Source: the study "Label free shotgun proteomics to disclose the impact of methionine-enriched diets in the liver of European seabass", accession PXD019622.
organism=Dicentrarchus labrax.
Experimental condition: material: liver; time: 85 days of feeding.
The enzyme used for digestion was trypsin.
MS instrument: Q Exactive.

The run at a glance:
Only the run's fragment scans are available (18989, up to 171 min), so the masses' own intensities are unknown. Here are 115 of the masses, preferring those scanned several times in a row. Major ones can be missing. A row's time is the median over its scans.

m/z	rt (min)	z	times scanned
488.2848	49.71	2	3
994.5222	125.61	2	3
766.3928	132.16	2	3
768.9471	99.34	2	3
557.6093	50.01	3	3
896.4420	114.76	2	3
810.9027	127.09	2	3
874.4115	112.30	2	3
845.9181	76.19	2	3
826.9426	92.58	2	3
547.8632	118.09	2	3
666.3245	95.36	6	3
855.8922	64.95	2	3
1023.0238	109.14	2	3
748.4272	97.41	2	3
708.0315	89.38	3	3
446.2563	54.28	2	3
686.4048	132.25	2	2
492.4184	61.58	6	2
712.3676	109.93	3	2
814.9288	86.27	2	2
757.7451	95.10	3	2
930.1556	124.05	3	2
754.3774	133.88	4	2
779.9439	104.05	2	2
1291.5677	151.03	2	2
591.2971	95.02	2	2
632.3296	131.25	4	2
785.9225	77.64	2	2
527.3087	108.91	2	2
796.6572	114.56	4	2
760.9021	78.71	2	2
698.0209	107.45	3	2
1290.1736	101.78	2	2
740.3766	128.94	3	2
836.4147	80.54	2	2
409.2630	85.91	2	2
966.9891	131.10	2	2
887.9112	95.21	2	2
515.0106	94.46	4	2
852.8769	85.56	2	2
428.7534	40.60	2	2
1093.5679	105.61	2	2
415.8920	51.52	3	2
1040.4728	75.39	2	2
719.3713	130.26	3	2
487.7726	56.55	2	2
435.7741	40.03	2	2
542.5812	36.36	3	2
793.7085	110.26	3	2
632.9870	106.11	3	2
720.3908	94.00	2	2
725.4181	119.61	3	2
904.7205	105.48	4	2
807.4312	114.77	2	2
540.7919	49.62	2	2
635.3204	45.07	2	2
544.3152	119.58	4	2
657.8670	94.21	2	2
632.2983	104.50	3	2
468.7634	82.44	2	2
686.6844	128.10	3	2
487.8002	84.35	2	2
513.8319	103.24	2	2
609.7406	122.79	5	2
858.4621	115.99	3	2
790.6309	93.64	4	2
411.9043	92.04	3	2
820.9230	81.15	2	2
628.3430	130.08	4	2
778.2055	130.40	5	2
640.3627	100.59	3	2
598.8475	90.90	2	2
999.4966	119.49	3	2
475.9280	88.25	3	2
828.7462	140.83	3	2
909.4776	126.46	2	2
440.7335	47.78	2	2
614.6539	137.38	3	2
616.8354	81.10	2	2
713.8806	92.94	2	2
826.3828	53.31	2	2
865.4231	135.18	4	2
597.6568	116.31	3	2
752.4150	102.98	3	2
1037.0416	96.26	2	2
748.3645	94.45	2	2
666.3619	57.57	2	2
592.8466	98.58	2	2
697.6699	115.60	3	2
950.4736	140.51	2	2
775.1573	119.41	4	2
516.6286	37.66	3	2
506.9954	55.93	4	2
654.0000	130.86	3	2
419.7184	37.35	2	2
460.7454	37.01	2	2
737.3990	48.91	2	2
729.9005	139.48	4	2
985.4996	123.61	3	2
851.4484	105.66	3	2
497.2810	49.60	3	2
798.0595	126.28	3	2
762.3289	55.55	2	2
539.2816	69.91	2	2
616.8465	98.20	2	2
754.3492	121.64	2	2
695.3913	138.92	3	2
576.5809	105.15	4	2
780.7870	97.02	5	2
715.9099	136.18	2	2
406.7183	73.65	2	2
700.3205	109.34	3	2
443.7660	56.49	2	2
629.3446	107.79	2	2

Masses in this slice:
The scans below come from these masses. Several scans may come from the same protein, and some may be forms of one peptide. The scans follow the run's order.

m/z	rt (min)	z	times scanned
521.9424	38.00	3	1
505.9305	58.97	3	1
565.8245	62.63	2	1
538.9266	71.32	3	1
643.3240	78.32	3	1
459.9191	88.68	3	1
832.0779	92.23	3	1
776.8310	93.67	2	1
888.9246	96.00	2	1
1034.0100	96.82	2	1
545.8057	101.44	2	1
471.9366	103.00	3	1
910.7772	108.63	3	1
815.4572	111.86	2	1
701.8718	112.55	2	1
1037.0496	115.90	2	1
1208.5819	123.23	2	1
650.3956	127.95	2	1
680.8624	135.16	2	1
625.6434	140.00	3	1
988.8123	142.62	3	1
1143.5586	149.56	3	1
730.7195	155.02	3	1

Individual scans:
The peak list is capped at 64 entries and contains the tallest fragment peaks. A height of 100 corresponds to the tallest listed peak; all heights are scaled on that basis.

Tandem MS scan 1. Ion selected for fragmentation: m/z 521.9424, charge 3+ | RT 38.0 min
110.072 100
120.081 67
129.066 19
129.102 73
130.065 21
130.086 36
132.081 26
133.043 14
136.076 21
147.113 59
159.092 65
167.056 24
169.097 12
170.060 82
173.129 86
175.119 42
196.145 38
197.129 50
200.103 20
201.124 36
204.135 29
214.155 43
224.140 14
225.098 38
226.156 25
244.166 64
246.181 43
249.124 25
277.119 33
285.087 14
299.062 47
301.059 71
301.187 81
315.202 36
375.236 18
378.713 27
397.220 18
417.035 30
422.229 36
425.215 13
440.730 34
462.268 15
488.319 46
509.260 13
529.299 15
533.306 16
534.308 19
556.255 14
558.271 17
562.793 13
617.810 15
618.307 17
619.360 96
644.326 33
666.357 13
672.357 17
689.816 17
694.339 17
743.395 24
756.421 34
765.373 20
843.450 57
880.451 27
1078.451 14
ID: no peptide assigned

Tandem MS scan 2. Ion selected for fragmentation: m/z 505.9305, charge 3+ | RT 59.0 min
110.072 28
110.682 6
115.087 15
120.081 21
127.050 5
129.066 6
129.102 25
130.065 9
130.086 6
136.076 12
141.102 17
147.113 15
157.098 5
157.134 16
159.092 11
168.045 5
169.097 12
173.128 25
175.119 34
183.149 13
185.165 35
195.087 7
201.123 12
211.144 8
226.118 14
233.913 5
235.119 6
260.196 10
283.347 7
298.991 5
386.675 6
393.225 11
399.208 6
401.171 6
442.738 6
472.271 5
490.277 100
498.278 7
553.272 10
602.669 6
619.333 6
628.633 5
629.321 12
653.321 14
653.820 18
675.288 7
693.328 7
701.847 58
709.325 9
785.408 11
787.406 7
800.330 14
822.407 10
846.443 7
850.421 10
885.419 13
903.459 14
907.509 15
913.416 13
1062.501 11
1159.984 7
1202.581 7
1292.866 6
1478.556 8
ID: LPSRPDSC(+57.02)IPAFR (prob. 99%)
From: Myeloid-specific peroxidase (mpx, A0A8C4GX97)
Labelled peaks: y1 at 175.119; y3 at 393.225; y4 at 490.277; y7 at 850.421; y9 at 1062.501; y11²⁺ at 653.321; y12²⁺ at 701.847; b2 at 211.144; b8 at 913.416; y12-NH3²⁺ at 693.328; b10-H2O²⁺ at 553.272; a2 at 183.149; a8 at 885.419; imm(F) at 120.081; y11²⁺+i at 653.820

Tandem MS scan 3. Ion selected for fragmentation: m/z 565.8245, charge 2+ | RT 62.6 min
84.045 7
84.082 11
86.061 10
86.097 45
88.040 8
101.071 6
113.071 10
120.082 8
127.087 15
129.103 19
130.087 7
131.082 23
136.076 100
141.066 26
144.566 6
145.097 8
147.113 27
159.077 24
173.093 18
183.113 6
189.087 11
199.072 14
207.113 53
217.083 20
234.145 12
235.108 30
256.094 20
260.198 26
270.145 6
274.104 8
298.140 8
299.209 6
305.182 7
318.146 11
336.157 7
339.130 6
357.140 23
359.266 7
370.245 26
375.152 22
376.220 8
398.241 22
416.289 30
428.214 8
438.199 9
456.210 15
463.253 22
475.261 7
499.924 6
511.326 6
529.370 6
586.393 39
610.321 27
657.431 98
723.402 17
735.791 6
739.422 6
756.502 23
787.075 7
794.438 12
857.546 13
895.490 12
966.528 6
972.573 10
ID: GTDTVAGIGVIK (prob. 99%)
From: Nicotinamide phosphoribosyltransferase (nampt1, A0A8C4IQ39)
Labelled peaks: y1 at 147.113; y2 at 260.198; y3 at 359.266; y4 at 416.289; y5 at 529.370; y6 at 586.393; y7 at 657.431; y8 at 756.502; y9 at 857.546; y10 at 972.573; b2 at 159.077; b3 at 274.104; b4 at 375.152; y1-H2O at 129.103; y1-NH3 at 130.087; b2-H2O at 141.066; b3-H2O at 256.094; b4-H2O at 357.140; b5-H2O at 456.210; b11-H2O at 966.528; a2 at 131.082; int(TD-CO) at 189.087; int(TD-H2O) at 199.072; int(TD) at 217.083; imm(K-NH3) at 84.082; imm(L/I) at 86.097; imm(D) at 88.040

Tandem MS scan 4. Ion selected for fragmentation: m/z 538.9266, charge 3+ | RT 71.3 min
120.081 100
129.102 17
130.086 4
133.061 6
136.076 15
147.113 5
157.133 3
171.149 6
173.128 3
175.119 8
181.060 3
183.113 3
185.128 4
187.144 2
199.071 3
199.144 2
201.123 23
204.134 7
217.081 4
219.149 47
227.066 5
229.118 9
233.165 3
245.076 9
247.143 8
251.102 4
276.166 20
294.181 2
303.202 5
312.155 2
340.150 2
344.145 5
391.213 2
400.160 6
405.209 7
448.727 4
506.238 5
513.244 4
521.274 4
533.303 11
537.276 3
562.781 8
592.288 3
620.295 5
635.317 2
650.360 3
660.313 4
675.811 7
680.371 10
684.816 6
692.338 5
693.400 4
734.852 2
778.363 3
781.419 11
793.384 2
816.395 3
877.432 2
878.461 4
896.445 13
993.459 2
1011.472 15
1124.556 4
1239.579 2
ID: FVEDLDDTFKETR (prob. 99%)
From: protein disulfide-isomerase (LOC127369372, A0A8C4HFY3)
Labelled peaks: y1 at 175.119; y2 at 276.166; y3 at 405.209; y4 at 533.303; y5 at 680.371; y6 at 781.419; y6²⁺ at 391.213; y7 at 896.445; y7²⁺ at 448.727; y8 at 1011.472; y8²⁺ at 506.238; y9 at 1124.556; y9²⁺ at 562.781; y10 at 1239.579; y10²⁺ at 620.295; y11²⁺ at 684.816; b2 at 247.143; y8-H2O at 993.459; y11-H2O²⁺ at 675.811; a2 at 219.149; int(DT-H2O) at 199.071; int(VE-CO) at 201.123; int(DT) at 217.081; int(ED-H2O) at 227.066; int(VE) at 229.118; int(ED) at 245.076; int(VED) at 344.145; imm(F) at 120.081

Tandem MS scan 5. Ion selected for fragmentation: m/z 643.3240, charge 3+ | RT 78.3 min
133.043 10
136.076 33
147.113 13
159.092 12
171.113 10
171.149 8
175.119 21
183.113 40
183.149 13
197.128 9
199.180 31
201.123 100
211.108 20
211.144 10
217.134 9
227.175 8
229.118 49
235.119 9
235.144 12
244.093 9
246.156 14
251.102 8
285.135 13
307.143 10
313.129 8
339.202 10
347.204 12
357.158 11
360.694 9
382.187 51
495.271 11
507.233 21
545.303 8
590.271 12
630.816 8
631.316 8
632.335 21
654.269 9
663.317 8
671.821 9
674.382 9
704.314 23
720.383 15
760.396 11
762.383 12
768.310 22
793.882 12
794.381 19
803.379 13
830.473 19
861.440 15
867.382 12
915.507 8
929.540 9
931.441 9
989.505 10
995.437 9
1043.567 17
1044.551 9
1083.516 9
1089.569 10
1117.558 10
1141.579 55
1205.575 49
ID: EVLPFHPLQVNM(+15.99)C(+57.02)ATR (prob. 99%)
From: Myeloid-specific peroxidase (mpx, A0A8C4GX97)
Labelled peaks: y1 at 175.119; y3 at 347.204; y4 at 507.233; y5 at 654.269; y6 at 768.310; y7 at 867.382; y8 at 995.437; y10 at 1205.575; y11²⁺ at 671.821; y13²⁺ at 793.882; b2 at 229.118; y5-CH4SO at 590.271; y6-CH4SO at 704.314; y7-CH4SO at 803.379; y8-CH4SO at 931.441; y10-CH4SO at 1141.579; b2-H2O at 211.108; b8-H2O at 915.507; b9-H2O at 1043.567; b9-NH3 at 1044.551; a2 at 201.123; int(PLQ) at 339.202; int(PFH) at 382.187; int(LPFH) at 495.271; int(PFHPLQ) at 720.383; imm(C(cam)) at 133.043; y13²⁺+i at 794.381
Likely also present: IIGAVDQIQQTQSGLEAR (3+, m/z 643.01): b2 at 227.175; y2 at 246.156; y5 at 545.303; y6 at 632.335; y7 at 760.396; y8 at 861.440; y9 at 989.505; y10 at 1117.558

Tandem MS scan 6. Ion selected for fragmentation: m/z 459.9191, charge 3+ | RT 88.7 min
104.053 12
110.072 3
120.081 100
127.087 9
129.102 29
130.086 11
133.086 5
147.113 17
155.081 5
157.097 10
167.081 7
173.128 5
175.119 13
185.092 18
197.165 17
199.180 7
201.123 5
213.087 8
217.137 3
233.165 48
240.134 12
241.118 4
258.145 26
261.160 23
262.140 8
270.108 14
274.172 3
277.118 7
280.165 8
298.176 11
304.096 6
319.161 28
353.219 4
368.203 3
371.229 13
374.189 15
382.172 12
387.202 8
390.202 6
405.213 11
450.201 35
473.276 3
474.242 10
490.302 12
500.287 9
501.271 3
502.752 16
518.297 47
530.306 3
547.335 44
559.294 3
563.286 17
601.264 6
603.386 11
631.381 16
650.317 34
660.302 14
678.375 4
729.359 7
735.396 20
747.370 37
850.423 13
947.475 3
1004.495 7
ID: KEFLIPSIMGDK (prob. 99%)
From: Zgc:85777 (zgc:85777, A0A8P4FYT5)
Labelled peaks: y1 at 147.113; y2 at 262.140; y3 at 319.161; y4 at 450.201; y5 at 563.286; y6 at 650.317; y7 at 747.370; y7²⁺ at 374.189; b2 at 258.145; b3 at 405.213; b4 at 518.297; b5 at 631.381; y1-H2O at 129.102; y1-NH3 at 130.086; y7-H2O at 729.359; b2-H2O at 240.134; b2-NH3 at 241.118; b3-H2O at 387.202; b4-H2O at 500.287; b4-NH3 at 501.271; a4 at 490.302; a5 at 603.386; int(PS-CO) at 157.097; int(PS-H2O) at 167.081; int(SI-CO) at 173.128; int(PS) at 185.092; int(SI) at 201.123; int(FL-CO) at 233.165; int(FL) at 261.160; int(EF) at 277.118; int(IPS-H2O) at 280.165; int(IPS) at 298.176; int(MGD) at 304.096; int(EFL) at 390.202; int(PSIMGD) at 601.264; imm(M) at 104.053; imm(F) at 120.081

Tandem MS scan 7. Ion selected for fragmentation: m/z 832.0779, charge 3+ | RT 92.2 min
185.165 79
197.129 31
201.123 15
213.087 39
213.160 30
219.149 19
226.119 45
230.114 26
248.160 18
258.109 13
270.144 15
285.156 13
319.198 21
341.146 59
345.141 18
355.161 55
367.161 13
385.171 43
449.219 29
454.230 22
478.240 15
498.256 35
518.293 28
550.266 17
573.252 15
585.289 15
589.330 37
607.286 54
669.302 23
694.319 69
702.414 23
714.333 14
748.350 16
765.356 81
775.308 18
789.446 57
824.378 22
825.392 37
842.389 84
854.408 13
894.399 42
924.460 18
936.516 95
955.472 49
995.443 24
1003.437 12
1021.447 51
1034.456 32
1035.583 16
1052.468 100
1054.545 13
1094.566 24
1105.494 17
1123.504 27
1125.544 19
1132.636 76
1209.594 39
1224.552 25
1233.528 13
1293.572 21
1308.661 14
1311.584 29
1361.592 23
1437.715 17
ID: VFKEDEASDPDQPVFSLAAQATK selected as M+1 (prob. 99%)
From: Probable cytosolic iron-sulfur protein assembly protein CIAO1 (CIAO1, A0A8P4GMD4)
Labelled peaks: y2 at 248.160; y3 at 319.198; y5 at 518.293; y6 at 589.330; y7 at 702.414; y8 at 789.446; y9 at 936.516; y10 at 1035.583; y11 at 1132.636; b6 at 748.350; b9 at 1021.447; b11 at 1233.528; b12 at 1361.592; b9-H2O at 1003.437; a2 at 219.149; int(PDQ) at 341.146

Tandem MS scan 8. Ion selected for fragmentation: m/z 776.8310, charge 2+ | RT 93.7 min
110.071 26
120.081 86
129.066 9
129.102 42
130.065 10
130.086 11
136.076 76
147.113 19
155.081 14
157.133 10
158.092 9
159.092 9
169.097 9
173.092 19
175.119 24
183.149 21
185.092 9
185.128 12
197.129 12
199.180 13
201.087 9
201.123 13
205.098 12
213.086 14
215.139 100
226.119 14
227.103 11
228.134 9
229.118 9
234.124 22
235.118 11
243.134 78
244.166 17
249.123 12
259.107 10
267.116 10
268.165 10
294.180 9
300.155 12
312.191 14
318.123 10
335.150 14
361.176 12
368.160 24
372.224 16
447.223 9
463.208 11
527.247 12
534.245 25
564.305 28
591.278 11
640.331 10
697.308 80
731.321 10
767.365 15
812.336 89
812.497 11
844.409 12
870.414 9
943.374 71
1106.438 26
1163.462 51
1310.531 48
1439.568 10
ID: IEFGYMDYAQC(+57.02)R (prob. 99%)
From: Ethanolamine kinase (A0A8P4K323)
Labelled peaks: y1 at 175.119; y2 at 335.150; y3 at 463.208; y4 at 534.245; y5 at 697.308; y6 at 812.336; y7 at 943.374; y8 at 1106.438; y9 at 1163.462; y10 at 1310.531; y11 at 1439.568; b2 at 243.134; b4 at 447.223; y1-NH3 at 158.092; y2-NH3 at 318.123; a2 at 215.139; int(FG) at 205.098; int(FGY) at 368.160; imm(F) at 120.081; imm(Y) at 136.076

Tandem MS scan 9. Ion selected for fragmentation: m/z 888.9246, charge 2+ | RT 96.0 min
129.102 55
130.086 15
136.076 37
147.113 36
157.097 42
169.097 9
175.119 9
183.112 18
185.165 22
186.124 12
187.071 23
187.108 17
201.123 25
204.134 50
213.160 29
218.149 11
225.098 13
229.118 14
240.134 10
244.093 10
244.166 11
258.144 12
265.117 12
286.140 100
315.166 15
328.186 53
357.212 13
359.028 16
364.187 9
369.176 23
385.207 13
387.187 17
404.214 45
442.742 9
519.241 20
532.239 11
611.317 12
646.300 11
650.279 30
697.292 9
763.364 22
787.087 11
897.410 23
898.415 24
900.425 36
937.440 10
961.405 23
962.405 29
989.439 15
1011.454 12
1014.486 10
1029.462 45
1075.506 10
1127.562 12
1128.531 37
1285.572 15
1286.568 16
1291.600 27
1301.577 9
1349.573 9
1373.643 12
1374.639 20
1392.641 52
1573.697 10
ID: VGEVTYVEHLMDAEGK (prob. 99%)
From: RRM domain-containing protein (hnrnpm, A0A8C4EA80)
Labelled peaks: y1 at 147.113; y2 at 204.134; y4 at 404.214; y5 at 519.241; y6 at 650.279; y7 at 763.364; y8 at 900.425; y9 at 1029.462; y10 at 1128.531; y11 at 1291.600; y11²⁺ at 646.300; y12 at 1392.641; b2 at 157.097; b3 at 286.140; b4 at 385.207; b9 at 1014.486; b10 at 1127.562; b12 at 1373.643; b14 at 1573.697; y1-NH3 at 130.086; y2-H2O at 186.124; y2-NH3 at 187.108; y3-H2O at 315.166; y4-NH3 at 387.187; y9-H2O at 1011.454; y12-H2O at 1374.639; a2 at 129.102; a3 at 258.144; a4 at 357.212; int(VT-H2O) at 183.112; int(GE) at 187.071; int(VT) at 201.123; int(EV) at 229.118; int(TY) at 265.117; int(VTY) at 364.187; imm(Y) at 136.076

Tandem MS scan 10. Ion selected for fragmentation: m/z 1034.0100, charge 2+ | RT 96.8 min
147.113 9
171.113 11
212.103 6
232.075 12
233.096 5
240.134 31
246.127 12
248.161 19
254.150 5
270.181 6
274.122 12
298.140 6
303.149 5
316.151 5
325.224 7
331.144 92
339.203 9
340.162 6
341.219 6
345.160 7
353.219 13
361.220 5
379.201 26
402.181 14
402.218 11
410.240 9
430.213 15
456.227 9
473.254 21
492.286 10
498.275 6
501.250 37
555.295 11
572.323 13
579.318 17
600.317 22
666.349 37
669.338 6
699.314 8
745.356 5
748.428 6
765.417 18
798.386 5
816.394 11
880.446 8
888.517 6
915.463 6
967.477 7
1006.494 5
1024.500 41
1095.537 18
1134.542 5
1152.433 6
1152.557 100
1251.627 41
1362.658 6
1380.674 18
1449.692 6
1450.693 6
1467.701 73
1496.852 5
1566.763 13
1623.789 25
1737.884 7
ID: VAC(+57.02)LGVSEVGAGSDVSSIMTK (prob. 99%)
From: Zgc:85777 (zgc:85777, A0A8P4FYT5)
Labelled peaks: y1 at 147.113; y2 at 248.161; y3 at 379.201; y4 at 492.286; y5 at 579.318; y6 at 666.349; y7 at 765.417; y8 at 880.446; y9 at 967.477; y10 at 1024.500; y11 at 1095.537; y12 at 1152.557; y13 at 1251.627; y14 at 1380.674; y15 at 1467.701; y16 at 1566.763; y17 at 1623.789; b2 at 171.113; b3 at 331.144; b5 at 501.250; b6 at 600.317; b8 at 816.394; b9 at 915.463; y10-H2O at 1006.494; y12-H2O at 1134.542; y14-H2O at 1362.658; y15-H2O at 1449.692; b7-H2O at 669.338; b8-H2O at 798.386; a3 at 303.149; a5 at 473.254; a6 at 572.323; int(AC(+57.02)) at 232.075; int(MT) at 233.096; int(C(+57.02)L-CO) at 246.127; int(LGV) at 270.181; int(C(+57.02)L) at 274.122; int(VSE-H2O) at 298.140; int(VSE) at 316.151; int(AC(+57.02)L) at 345.160; int(AC(+57.02)LG) at 402.181; int(C(+57.02)LGV) at 430.213; y15-H2O+i at 1450.693

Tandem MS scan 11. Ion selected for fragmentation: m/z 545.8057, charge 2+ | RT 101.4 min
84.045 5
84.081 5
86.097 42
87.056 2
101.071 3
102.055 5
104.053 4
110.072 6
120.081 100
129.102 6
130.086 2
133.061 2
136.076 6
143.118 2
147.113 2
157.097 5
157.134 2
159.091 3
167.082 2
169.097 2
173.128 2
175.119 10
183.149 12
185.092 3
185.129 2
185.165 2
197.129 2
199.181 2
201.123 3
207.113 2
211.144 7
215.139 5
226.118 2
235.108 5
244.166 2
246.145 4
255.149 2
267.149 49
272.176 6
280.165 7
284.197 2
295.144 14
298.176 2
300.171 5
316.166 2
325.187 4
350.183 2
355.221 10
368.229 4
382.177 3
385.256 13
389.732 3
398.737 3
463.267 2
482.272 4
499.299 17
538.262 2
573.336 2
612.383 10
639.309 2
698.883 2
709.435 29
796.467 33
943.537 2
ID: FFSPLNPLR (prob. 99%)
From: Heterogeneous nuclear ribonucleoprotein H3 (2H9) (A0A8C4ELJ3)
Labelled peaks: y1 at 175.119; y3 at 385.256; y4 at 499.299; y5 at 612.383; y6 at 709.435; y6²⁺ at 355.221; y7 at 796.467; y7²⁺ at 398.737; y8 at 943.537; b2 at 295.144; b3 at 382.177; y3-NH3 at 368.229; y4-NH3 at 482.272; y7-H2O²⁺ at 389.732; y8-H2O²⁺ at 463.267; a2 at 267.149; int(SP-CO) at 157.097; int(SP-H2O) at 167.082; int(PL-CO) at 183.149; int(SP) at 185.092; int(FS-CO) at 207.113; int(PL) at 211.144; int(FS) at 235.108; int(SPL-H2O) at 280.165; int(SPL) at 298.176; int(PLN) at 325.187; imm(L/I) at 86.097; imm(N) at 87.056; imm(F) at 120.081

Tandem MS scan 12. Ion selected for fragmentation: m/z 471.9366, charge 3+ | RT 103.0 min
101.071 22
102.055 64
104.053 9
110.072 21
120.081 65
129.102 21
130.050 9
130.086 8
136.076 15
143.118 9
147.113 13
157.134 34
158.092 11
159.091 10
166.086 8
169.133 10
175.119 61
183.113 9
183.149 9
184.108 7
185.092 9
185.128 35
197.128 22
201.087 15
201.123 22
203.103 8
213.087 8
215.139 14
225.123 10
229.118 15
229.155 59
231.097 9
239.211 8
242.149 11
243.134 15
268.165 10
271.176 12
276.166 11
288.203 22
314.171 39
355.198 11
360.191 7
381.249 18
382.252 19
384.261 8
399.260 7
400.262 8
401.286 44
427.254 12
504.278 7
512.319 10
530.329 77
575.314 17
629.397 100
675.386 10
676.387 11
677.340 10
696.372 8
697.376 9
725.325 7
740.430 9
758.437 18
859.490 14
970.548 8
ID: LAELQTEVELLR (prob. 99%)
From: Zgc:85777 (zgc:85777, A0A8P4FYT5)
Labelled peaks: y1 at 175.119; y2 at 288.203; y3 at 401.286; y4 at 530.329; y5 at 629.397; y6 at 758.437; y7 at 859.490; b2 at 185.128; b3 at 314.171; b4 at 427.254; y1-NH3 at 158.092; y2-NH3 at 271.176; y3-NH3 at 384.261; y4-H2O at 512.319; y6-H2O at 740.430; a2 at 157.134; a4 at 399.260; int(AE) at 201.087; int(EV-CO) at 201.123; int(TE-CO) at 203.103; int(TE-H2O) at 213.087; int(EL-CO) at 215.139; int(EL-H2O) at 225.123; int(EV) at 229.118; int(TE) at 231.097; int(LQ) at 242.149; int(EL) at 243.134; imm(Q) at 101.071; imm(E) at 102.055

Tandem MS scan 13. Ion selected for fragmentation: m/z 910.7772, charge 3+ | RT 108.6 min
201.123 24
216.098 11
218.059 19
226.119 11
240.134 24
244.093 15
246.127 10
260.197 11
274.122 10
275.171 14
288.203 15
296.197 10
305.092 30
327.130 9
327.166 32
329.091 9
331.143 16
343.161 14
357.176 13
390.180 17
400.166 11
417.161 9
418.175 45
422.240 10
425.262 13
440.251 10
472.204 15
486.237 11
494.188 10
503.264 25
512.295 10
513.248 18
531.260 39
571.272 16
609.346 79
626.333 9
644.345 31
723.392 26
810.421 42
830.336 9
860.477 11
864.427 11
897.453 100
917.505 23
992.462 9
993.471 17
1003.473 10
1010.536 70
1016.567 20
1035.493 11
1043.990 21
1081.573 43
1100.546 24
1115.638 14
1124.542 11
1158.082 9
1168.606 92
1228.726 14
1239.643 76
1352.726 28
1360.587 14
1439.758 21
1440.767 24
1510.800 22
ID: LSGC(+57.02)LITEEGC(+57.02)ASLASALSSNPSHLR (prob. 99%)
From: Protein NLRC3 (A0A8P4GJJ2)
Labelled peaks: y2 at 288.203; y3 at 425.262; y4 at 512.295; y5 at 609.346; y6 at 723.392; y7 at 810.421; y8 at 897.453; y9 at 1010.536; y10 at 1081.573; y11 at 1168.606; y12 at 1239.643; y13 at 1352.726; y14 at 1439.758; y15 at 1510.800; y17²⁺ at 864.427; y19²⁺ at 993.471; y20²⁺ at 1043.990; y21²⁺ at 1100.546; b2 at 201.123; b4 at 418.175; b5 at 531.260; b6 at 644.345; b9 at 1003.473; b3-H2O at 240.134; b4-H2O at 400.166; b5-H2O at 513.248; b6-H2O at 626.333; b13-H2O at 1360.587; a4 at 390.180; a5 at 503.264; int(GC(+57.02)) at 218.059; int(C(+57.02)L-CO) at 246.127; int(C(+57.02)L) at 274.122; int(SGC(+57.02)) at 305.092; int(GC(+57.02)L) at 331.143; int(TEEG) at 417.161; y14+i at 1440.767

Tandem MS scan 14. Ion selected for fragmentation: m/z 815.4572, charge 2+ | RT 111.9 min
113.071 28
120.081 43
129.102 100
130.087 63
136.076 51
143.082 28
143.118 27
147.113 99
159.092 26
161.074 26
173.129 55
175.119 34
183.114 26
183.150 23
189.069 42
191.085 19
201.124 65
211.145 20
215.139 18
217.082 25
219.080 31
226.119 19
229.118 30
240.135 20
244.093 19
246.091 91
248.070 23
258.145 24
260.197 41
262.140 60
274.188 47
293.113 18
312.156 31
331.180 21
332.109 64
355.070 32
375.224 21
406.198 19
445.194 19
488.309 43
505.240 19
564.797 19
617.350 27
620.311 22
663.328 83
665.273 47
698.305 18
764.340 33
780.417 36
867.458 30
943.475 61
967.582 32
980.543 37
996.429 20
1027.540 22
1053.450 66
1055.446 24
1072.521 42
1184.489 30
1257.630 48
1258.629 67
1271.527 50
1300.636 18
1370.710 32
ID: LRDFMPPGLTEIIK (prob. 90%)
From: Serine--tRNA ligase, cytoplasmic (sars1, A0A8P4GMJ5)
Labelled peaks: y1 at 147.113; y2 at 260.197; y9 at 967.582; b5 at 663.328; b9 at 1027.540; b10²⁺ at 564.797; b11 at 1257.630; b12 at 1370.710; y1-H2O at 129.102; y1-NH3 at 130.087; b11-H2O²⁺ at 620.311; imm(F) at 120.081; b11+i at 1258.629
Likely also present: GMGLSMGTMVC(+57.02)GWDK (2+, m/z 815.35): b2 at 189.069; b3 at 246.091; y2 at 262.140; y4 at 505.240; y5 at 665.273; y6 at 764.340; y8 at 996.429; y9 at 1053.450; y10 at 1184.489; y11 at 1271.527

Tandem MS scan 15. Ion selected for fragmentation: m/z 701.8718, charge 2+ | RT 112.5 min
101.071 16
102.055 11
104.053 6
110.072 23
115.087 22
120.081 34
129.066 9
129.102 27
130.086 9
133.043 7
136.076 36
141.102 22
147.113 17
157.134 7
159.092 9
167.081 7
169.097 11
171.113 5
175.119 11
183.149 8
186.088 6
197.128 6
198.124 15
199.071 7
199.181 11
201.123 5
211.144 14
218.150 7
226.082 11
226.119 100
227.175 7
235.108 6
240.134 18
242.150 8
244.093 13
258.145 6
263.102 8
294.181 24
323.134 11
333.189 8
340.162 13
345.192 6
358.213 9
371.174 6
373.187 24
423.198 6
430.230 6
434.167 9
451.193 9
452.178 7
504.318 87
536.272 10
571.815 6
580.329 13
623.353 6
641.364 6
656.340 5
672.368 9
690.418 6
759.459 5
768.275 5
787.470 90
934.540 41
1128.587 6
ID: ENPQFPSVPLFK (prob. 99%)
From: Myeloid-specific peroxidase (mpx, A0A8C4GX97)
Labelled peaks: y1 at 147.113; y2 at 294.181; y4 at 504.318; y6 at 690.418; y7 at 787.470; y8 at 934.540; y10²⁺ at 580.329; b2 at 244.093; y1-H2O at 129.102; y1-NH3 at 130.086; y10-NH3²⁺ at 571.815; b2-H2O at 226.082; b3-H2O at 323.134; b4-H2O at 451.193; b4-NH3 at 452.178; a1 at 102.055; int(NPQ) at 340.162; int(PLF) at 358.213; int(PQF) at 373.187; int(PSVPLF) at 641.364; int(PQFPSV) at 656.340; imm(Q) at 101.071; imm(F) at 120.081

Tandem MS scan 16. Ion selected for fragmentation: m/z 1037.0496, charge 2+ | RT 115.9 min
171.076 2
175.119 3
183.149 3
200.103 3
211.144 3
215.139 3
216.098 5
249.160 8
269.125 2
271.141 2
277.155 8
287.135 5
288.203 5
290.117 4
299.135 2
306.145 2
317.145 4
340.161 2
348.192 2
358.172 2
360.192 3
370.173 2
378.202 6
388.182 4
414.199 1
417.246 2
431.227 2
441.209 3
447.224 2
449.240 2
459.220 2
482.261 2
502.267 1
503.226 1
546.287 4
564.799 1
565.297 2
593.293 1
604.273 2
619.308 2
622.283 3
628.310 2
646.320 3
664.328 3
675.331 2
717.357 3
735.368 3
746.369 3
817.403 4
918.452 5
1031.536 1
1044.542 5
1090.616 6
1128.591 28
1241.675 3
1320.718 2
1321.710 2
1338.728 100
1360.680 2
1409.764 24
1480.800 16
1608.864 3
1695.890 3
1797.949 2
ID: YLTSQAAPLPLTAAEEELR (prob. 99%)
From: Twinfilin-1 (twf1a, A0A8C4GWN9)
Labelled peaks: y1 at 175.119; y2 at 288.203; y3 at 417.246; y4 at 546.287; y5 at 675.331; y6 at 746.369; y7 at 817.403; y8 at 918.452; y9 at 1031.536; y10 at 1128.591; y10²⁺ at 564.799; y11 at 1241.675; y12 at 1338.728; y13 at 1409.764; y14 at 1480.800; y15 at 1608.864; y16 at 1695.890; b2 at 277.155; b3 at 378.202; b5 at 593.293; b6 at 664.328; b7 at 735.368; y12-H2O at 1320.718; y12-NH3 at 1321.710; b3-H2O at 360.192; b4-H2O at 447.224; b6-H2O at 646.320; b7-H2O at 717.357; a2 at 249.160; a5 at 565.297; int(PL-CO) at 183.149; int(QA) at 200.103; int(PL) at 211.144; int(LT) at 215.139; int(SQ) at 216.098; int(SQA-H2O) at 269.125; int(QAA) at 271.141; int(SQA) at 287.135; int(TSQ-H2O) at 299.135; int(TSQ) at 317.145; int(SQAA) at 358.172; int(TSQA) at 388.182

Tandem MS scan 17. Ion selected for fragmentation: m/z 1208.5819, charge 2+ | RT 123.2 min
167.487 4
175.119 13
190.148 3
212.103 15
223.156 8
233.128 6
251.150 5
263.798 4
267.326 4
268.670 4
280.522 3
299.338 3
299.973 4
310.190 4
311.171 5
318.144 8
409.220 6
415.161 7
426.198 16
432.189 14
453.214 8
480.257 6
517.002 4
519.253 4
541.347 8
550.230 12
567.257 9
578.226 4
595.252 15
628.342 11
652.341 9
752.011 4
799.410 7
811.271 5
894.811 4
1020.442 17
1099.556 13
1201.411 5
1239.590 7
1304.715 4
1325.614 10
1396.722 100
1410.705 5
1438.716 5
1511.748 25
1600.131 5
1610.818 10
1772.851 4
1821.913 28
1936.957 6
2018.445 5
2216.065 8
ID: YPGYNPNVDPSISNVFATAAYR (prob. 95%)
From: Myeloid-specific peroxidase (mpx, A0A8C4GX97)
Labelled peaks: y1 at 175.119; y3 at 409.220; y4 at 480.257; y6 at 652.341; y7 at 799.410; y10 at 1099.556; y13 at 1396.722; y14 at 1511.748; y15 at 1610.818; y17 at 1821.913; b3 at 318.144; b5 at 595.252; b9 at 1020.442; b5-NH3 at 578.226; a2 at 233.128; a5 at 567.257; int(NP) at 212.103; int(PNV) at 311.171; int(PNVD) at 426.198; int(PGYN) at 432.189

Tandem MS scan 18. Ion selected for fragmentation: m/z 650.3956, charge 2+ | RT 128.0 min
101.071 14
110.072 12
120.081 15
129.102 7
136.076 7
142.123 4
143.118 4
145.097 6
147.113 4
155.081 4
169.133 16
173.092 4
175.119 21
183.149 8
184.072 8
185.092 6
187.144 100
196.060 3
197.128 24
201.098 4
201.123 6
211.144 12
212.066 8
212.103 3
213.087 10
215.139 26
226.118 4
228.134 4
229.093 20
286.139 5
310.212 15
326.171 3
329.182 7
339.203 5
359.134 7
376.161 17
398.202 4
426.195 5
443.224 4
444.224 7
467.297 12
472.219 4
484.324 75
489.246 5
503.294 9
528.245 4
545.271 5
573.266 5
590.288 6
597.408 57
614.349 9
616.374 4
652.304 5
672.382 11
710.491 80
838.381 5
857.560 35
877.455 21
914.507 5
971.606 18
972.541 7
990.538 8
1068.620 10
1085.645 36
ID: TINNFLLPLVR (prob. 99%)
From: Myeloid-specific peroxidase (mpx, A0A8C4GX97)
Labelled peaks: y1 at 175.119; y4 at 484.324; y5 at 597.408; y6 at 710.491; y7 at 857.560; y8 at 971.606; y9 at 1085.645; b2 at 215.139; b3 at 329.182; b4 at 443.224; b5 at 590.288; y4-NH3 at 467.297; y9-NH3 at 1068.620; b2-H2O at 197.128; b4-NH3 at 426.195; b5-NH3 at 573.266; a2 at 187.144; int(LP-CO) at 183.149; int(NN-CO) at 201.098; int(LP) at 211.144; int(IN) at 228.134; int(NN) at 229.093; int(PLV) at 310.212; int(NNF) at 376.161; int(INNF) at 489.246; imm(F) at 120.081

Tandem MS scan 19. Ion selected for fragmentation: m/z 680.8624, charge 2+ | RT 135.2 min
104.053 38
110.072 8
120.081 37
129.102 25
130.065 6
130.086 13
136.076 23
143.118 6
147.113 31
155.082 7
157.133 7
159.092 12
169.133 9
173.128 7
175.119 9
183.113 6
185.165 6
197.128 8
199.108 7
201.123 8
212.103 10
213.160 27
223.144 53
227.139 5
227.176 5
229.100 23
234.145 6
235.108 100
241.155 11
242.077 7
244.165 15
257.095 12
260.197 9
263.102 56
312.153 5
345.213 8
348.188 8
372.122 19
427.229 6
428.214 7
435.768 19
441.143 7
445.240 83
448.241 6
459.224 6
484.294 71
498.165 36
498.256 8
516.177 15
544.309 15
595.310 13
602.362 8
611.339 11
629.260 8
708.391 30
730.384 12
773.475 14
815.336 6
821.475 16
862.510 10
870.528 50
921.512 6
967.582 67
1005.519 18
Relative to scan 14, the neutral mass is about 269.19 Da lighter. Shared peaks include scan 14's y1, y2 and y9.
ID: DFMPPGLTEIIK (prob. 99%)
From: Serine--tRNA ligase, cytoplasmic (sars1, A0A8P4GMJ5)
Labelled peaks: y1 at 147.113; y2 at 260.197; y7 at 773.475; y8 at 870.528; y8²⁺ at 435.768; y9 at 967.582; y9²⁺ at 484.294; b2 at 263.102; y1-H2O at 129.102; y1-NH3 at 130.086; a2 at 235.108; int(PG) at 155.082; int(II) at 227.176; int(MP) at 229.100; int(PGLTE) at 498.256; int(PPGLTE) at 595.310; int(PGLTEI) at 611.339; imm(M) at 104.053; imm(F) at 120.081

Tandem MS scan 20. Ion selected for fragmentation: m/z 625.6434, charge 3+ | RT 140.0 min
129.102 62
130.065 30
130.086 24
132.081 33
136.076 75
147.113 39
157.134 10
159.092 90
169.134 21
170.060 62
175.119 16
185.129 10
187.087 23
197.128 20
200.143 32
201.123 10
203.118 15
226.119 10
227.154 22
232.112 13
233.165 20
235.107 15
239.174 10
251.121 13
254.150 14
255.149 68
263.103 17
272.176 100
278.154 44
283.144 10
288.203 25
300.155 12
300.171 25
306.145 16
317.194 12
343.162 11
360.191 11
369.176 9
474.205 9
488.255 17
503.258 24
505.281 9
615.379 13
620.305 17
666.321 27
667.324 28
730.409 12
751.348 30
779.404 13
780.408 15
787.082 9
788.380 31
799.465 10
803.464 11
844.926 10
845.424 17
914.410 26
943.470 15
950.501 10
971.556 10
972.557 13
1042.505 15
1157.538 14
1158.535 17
ID: WLFGTIDKYMDQVMK (prob. 99%)
From: Ethanolamine kinase (A0A8P4K323)
Labelled peaks: y1 at 147.113; y2 at 278.154; y4 at 505.281; y5 at 620.305; y6 at 751.348; y7 at 914.410; y8 at 1042.505; y9 at 1157.538; y13²⁺ at 788.380; y14²⁺ at 844.926; b2 at 300.171; y1-H2O at 129.102; y1-NH3 at 130.086; y3-NH3 at 360.191; y4-NH3 at 488.255; a2 at 272.176; int(FGT) at 306.145; int(DQV) at 343.162; int(MDQV) at 474.205; imm(Y) at 136.076; imm(W) at 159.092; y14²⁺+i at 845.424; y9+i at 1158.535

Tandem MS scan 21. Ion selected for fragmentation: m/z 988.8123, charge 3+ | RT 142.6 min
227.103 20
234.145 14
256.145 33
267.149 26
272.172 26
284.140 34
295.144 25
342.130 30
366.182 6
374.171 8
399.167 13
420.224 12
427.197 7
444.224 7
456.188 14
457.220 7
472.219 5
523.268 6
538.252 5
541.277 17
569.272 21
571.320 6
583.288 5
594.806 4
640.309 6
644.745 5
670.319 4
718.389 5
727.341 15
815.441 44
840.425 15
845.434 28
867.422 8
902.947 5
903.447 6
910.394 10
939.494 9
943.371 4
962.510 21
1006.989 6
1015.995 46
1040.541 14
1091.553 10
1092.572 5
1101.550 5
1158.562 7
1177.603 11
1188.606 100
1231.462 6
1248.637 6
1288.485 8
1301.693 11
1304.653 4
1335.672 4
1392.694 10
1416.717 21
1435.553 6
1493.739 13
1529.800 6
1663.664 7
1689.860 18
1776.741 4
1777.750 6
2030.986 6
ID: FFAPWN(+0.98)GIPEDPVTGSAHTVLGSYWSK (prob. 90%)
From: Phenazine biosynthesis like protein domain containing (LOC127351116, A0A8P4KPN2)
Labelled peaks: y2 at 234.145; y3 at 420.224; y4 at 583.288; y5 at 670.319; y6 at 727.341; y7 at 840.425; y8 at 939.494; y9 at 1040.541; y10 at 1177.603; y11 at 1248.637; y12 at 1335.672; y13 at 1392.694; y14 at 1493.739; y16 at 1689.860; y16²⁺ at 845.434; y17²⁺ at 902.947; y19 at 2030.986; y19²⁺ at 1015.995; y22²⁺ at 1158.562; b2 at 295.144; b3 at 366.182; y19-H2O²⁺ at 1006.989; a2 at 267.149; int(PED) at 342.130; int(PWN(+0.98)) at 399.167; int(PWN(+0.98)G) at 456.188; int(WN(+0.98)GI) at 472.219; int(PEDPV) at 538.252; int(PWN(+0.98)GI) at 569.272; y17²⁺+i at 903.447

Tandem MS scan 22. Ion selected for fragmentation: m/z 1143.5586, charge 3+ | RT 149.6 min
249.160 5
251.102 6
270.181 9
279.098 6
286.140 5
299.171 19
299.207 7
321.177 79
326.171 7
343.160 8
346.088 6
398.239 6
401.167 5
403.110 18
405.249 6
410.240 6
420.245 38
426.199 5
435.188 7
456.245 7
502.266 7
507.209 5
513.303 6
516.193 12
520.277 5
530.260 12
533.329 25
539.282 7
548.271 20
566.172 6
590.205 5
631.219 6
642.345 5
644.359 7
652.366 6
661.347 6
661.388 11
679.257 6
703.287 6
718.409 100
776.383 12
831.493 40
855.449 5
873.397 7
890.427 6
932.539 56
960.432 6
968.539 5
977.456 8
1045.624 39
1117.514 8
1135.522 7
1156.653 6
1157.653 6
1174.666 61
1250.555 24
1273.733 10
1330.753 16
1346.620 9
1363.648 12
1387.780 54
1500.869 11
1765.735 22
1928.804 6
ID: not identified

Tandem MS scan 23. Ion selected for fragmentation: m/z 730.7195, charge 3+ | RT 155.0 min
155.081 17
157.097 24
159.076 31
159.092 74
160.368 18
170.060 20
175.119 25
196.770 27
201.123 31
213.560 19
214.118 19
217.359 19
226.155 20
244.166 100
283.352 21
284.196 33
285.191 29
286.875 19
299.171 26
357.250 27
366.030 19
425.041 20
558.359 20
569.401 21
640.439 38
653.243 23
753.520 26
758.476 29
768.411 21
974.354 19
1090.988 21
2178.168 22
ID: SADTDYVQAVSNWLAVLLPK (prob. 90%)
From: Beta-galactosidase (glb1l, A0A8C4DAQ0)
Labelled peaks: y2 at 244.166; y3 at 357.250; y5 at 569.401; y6 at 640.439; y7 at 753.520; b2 at 159.076; b6 at 653.243; y2-H2O at 226.155; int(LAV) at 284.196; int(VQA) at 299.171; imm(W) at 159.092

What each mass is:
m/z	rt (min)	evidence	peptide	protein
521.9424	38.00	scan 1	unknown	-
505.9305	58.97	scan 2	LPSRPDSC(+57.02)IPAFR	mpx
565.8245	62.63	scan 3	GTDTVAGIGVIK	nampt1
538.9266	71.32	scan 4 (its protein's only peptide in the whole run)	FVEDLDDTFKETR	protein disulfide-isomerase (A0A8C4HFY3) (rests on one peptide)
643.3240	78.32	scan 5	EVLPFHPLQVNM(+15.99)C(+57.02)ATR	mpx
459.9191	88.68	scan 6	KEFLIPSIMGDK	Zgc:85777 (A0A8P4FYT5)
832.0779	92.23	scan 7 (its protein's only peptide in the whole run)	VFKEDEASDPDQPVFSLAAQATK selected as M+1	CIAO1 (rests on one peptide)
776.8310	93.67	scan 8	IEFGYMDYAQC(+57.02)R	Ethanolamine kinase (A0A8P4K323)
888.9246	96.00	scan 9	VGEVTYVEHLMDAEGK	hnrnpm
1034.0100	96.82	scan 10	VAC(+57.02)LGVSEVGAGSDVSSIMTK	Zgc:85777 (A0A8P4FYT5)
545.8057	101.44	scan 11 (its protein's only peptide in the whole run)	FFSPLNPLR	Heterogeneous nuclear ribonucleoprotein H3 (2H9) (A0A8C4ELJ3) (rests on one peptide)
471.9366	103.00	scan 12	LAELQTEVELLR	Zgc:85777 (A0A8P4FYT5)
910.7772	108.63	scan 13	LSGC(+57.02)LITEEGC(+57.02)ASLASALSSNPSHLR	Protein NLRC3 (A0A8P4GJJ2)
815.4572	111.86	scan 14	LRDFMPPGLTEIIK	sars1
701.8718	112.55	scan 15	ENPQFPSVPLFK	mpx
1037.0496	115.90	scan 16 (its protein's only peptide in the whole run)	YLTSQAAPLPLTAAEEELR	twf1a (rests on one peptide)
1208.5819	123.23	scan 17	YPGYNPNVDPSISNVFATAAYR	mpx
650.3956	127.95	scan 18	TINNFLLPLVR	mpx
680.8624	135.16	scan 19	DFMPPGLTEIIK	sars1
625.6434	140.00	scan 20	WLFGTIDKYMDQVMK	Ethanolamine kinase (A0A8P4K323)
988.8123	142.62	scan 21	FFAPWN(+0.98)GIPEDPVTGSAHTVLGSYWSK	Phenazine biosynthesis like protein domain containing (A0A8P4KPN2)
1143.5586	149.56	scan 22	unknown	-
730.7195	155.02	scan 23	SADTDYVQAVSNWLAVLLPK	glb1l

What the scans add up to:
- Scans 2, 5, 15, 17 and 18: 5 peptides of Myeloid-specific peroxidase (mpx, A0A8C4GX97). These scans cover residues 188-198, 273-285, 354-369, 464-485 and 504-515 of its 900 residues.
- Scans 6, 10 and 12: 3 peptides of Zgc:85777 (zgc:85777, A0A8P4FYT5). These scans cover residues 159-191 and 336-347 of its 434 residues.
- Scans 8 and 20: 2 peptides of Ethanolamine kinase (A0A8P4K323). These scans cover residues 247-261 and 430-441 of its 453 residues.
- Scans 14 and 19: 2 peptides of Serine--tRNA ligase, cytoplasmic (sars1, A0A8P4GMJ5). These scans cover residues 461-474 of its 521 residues.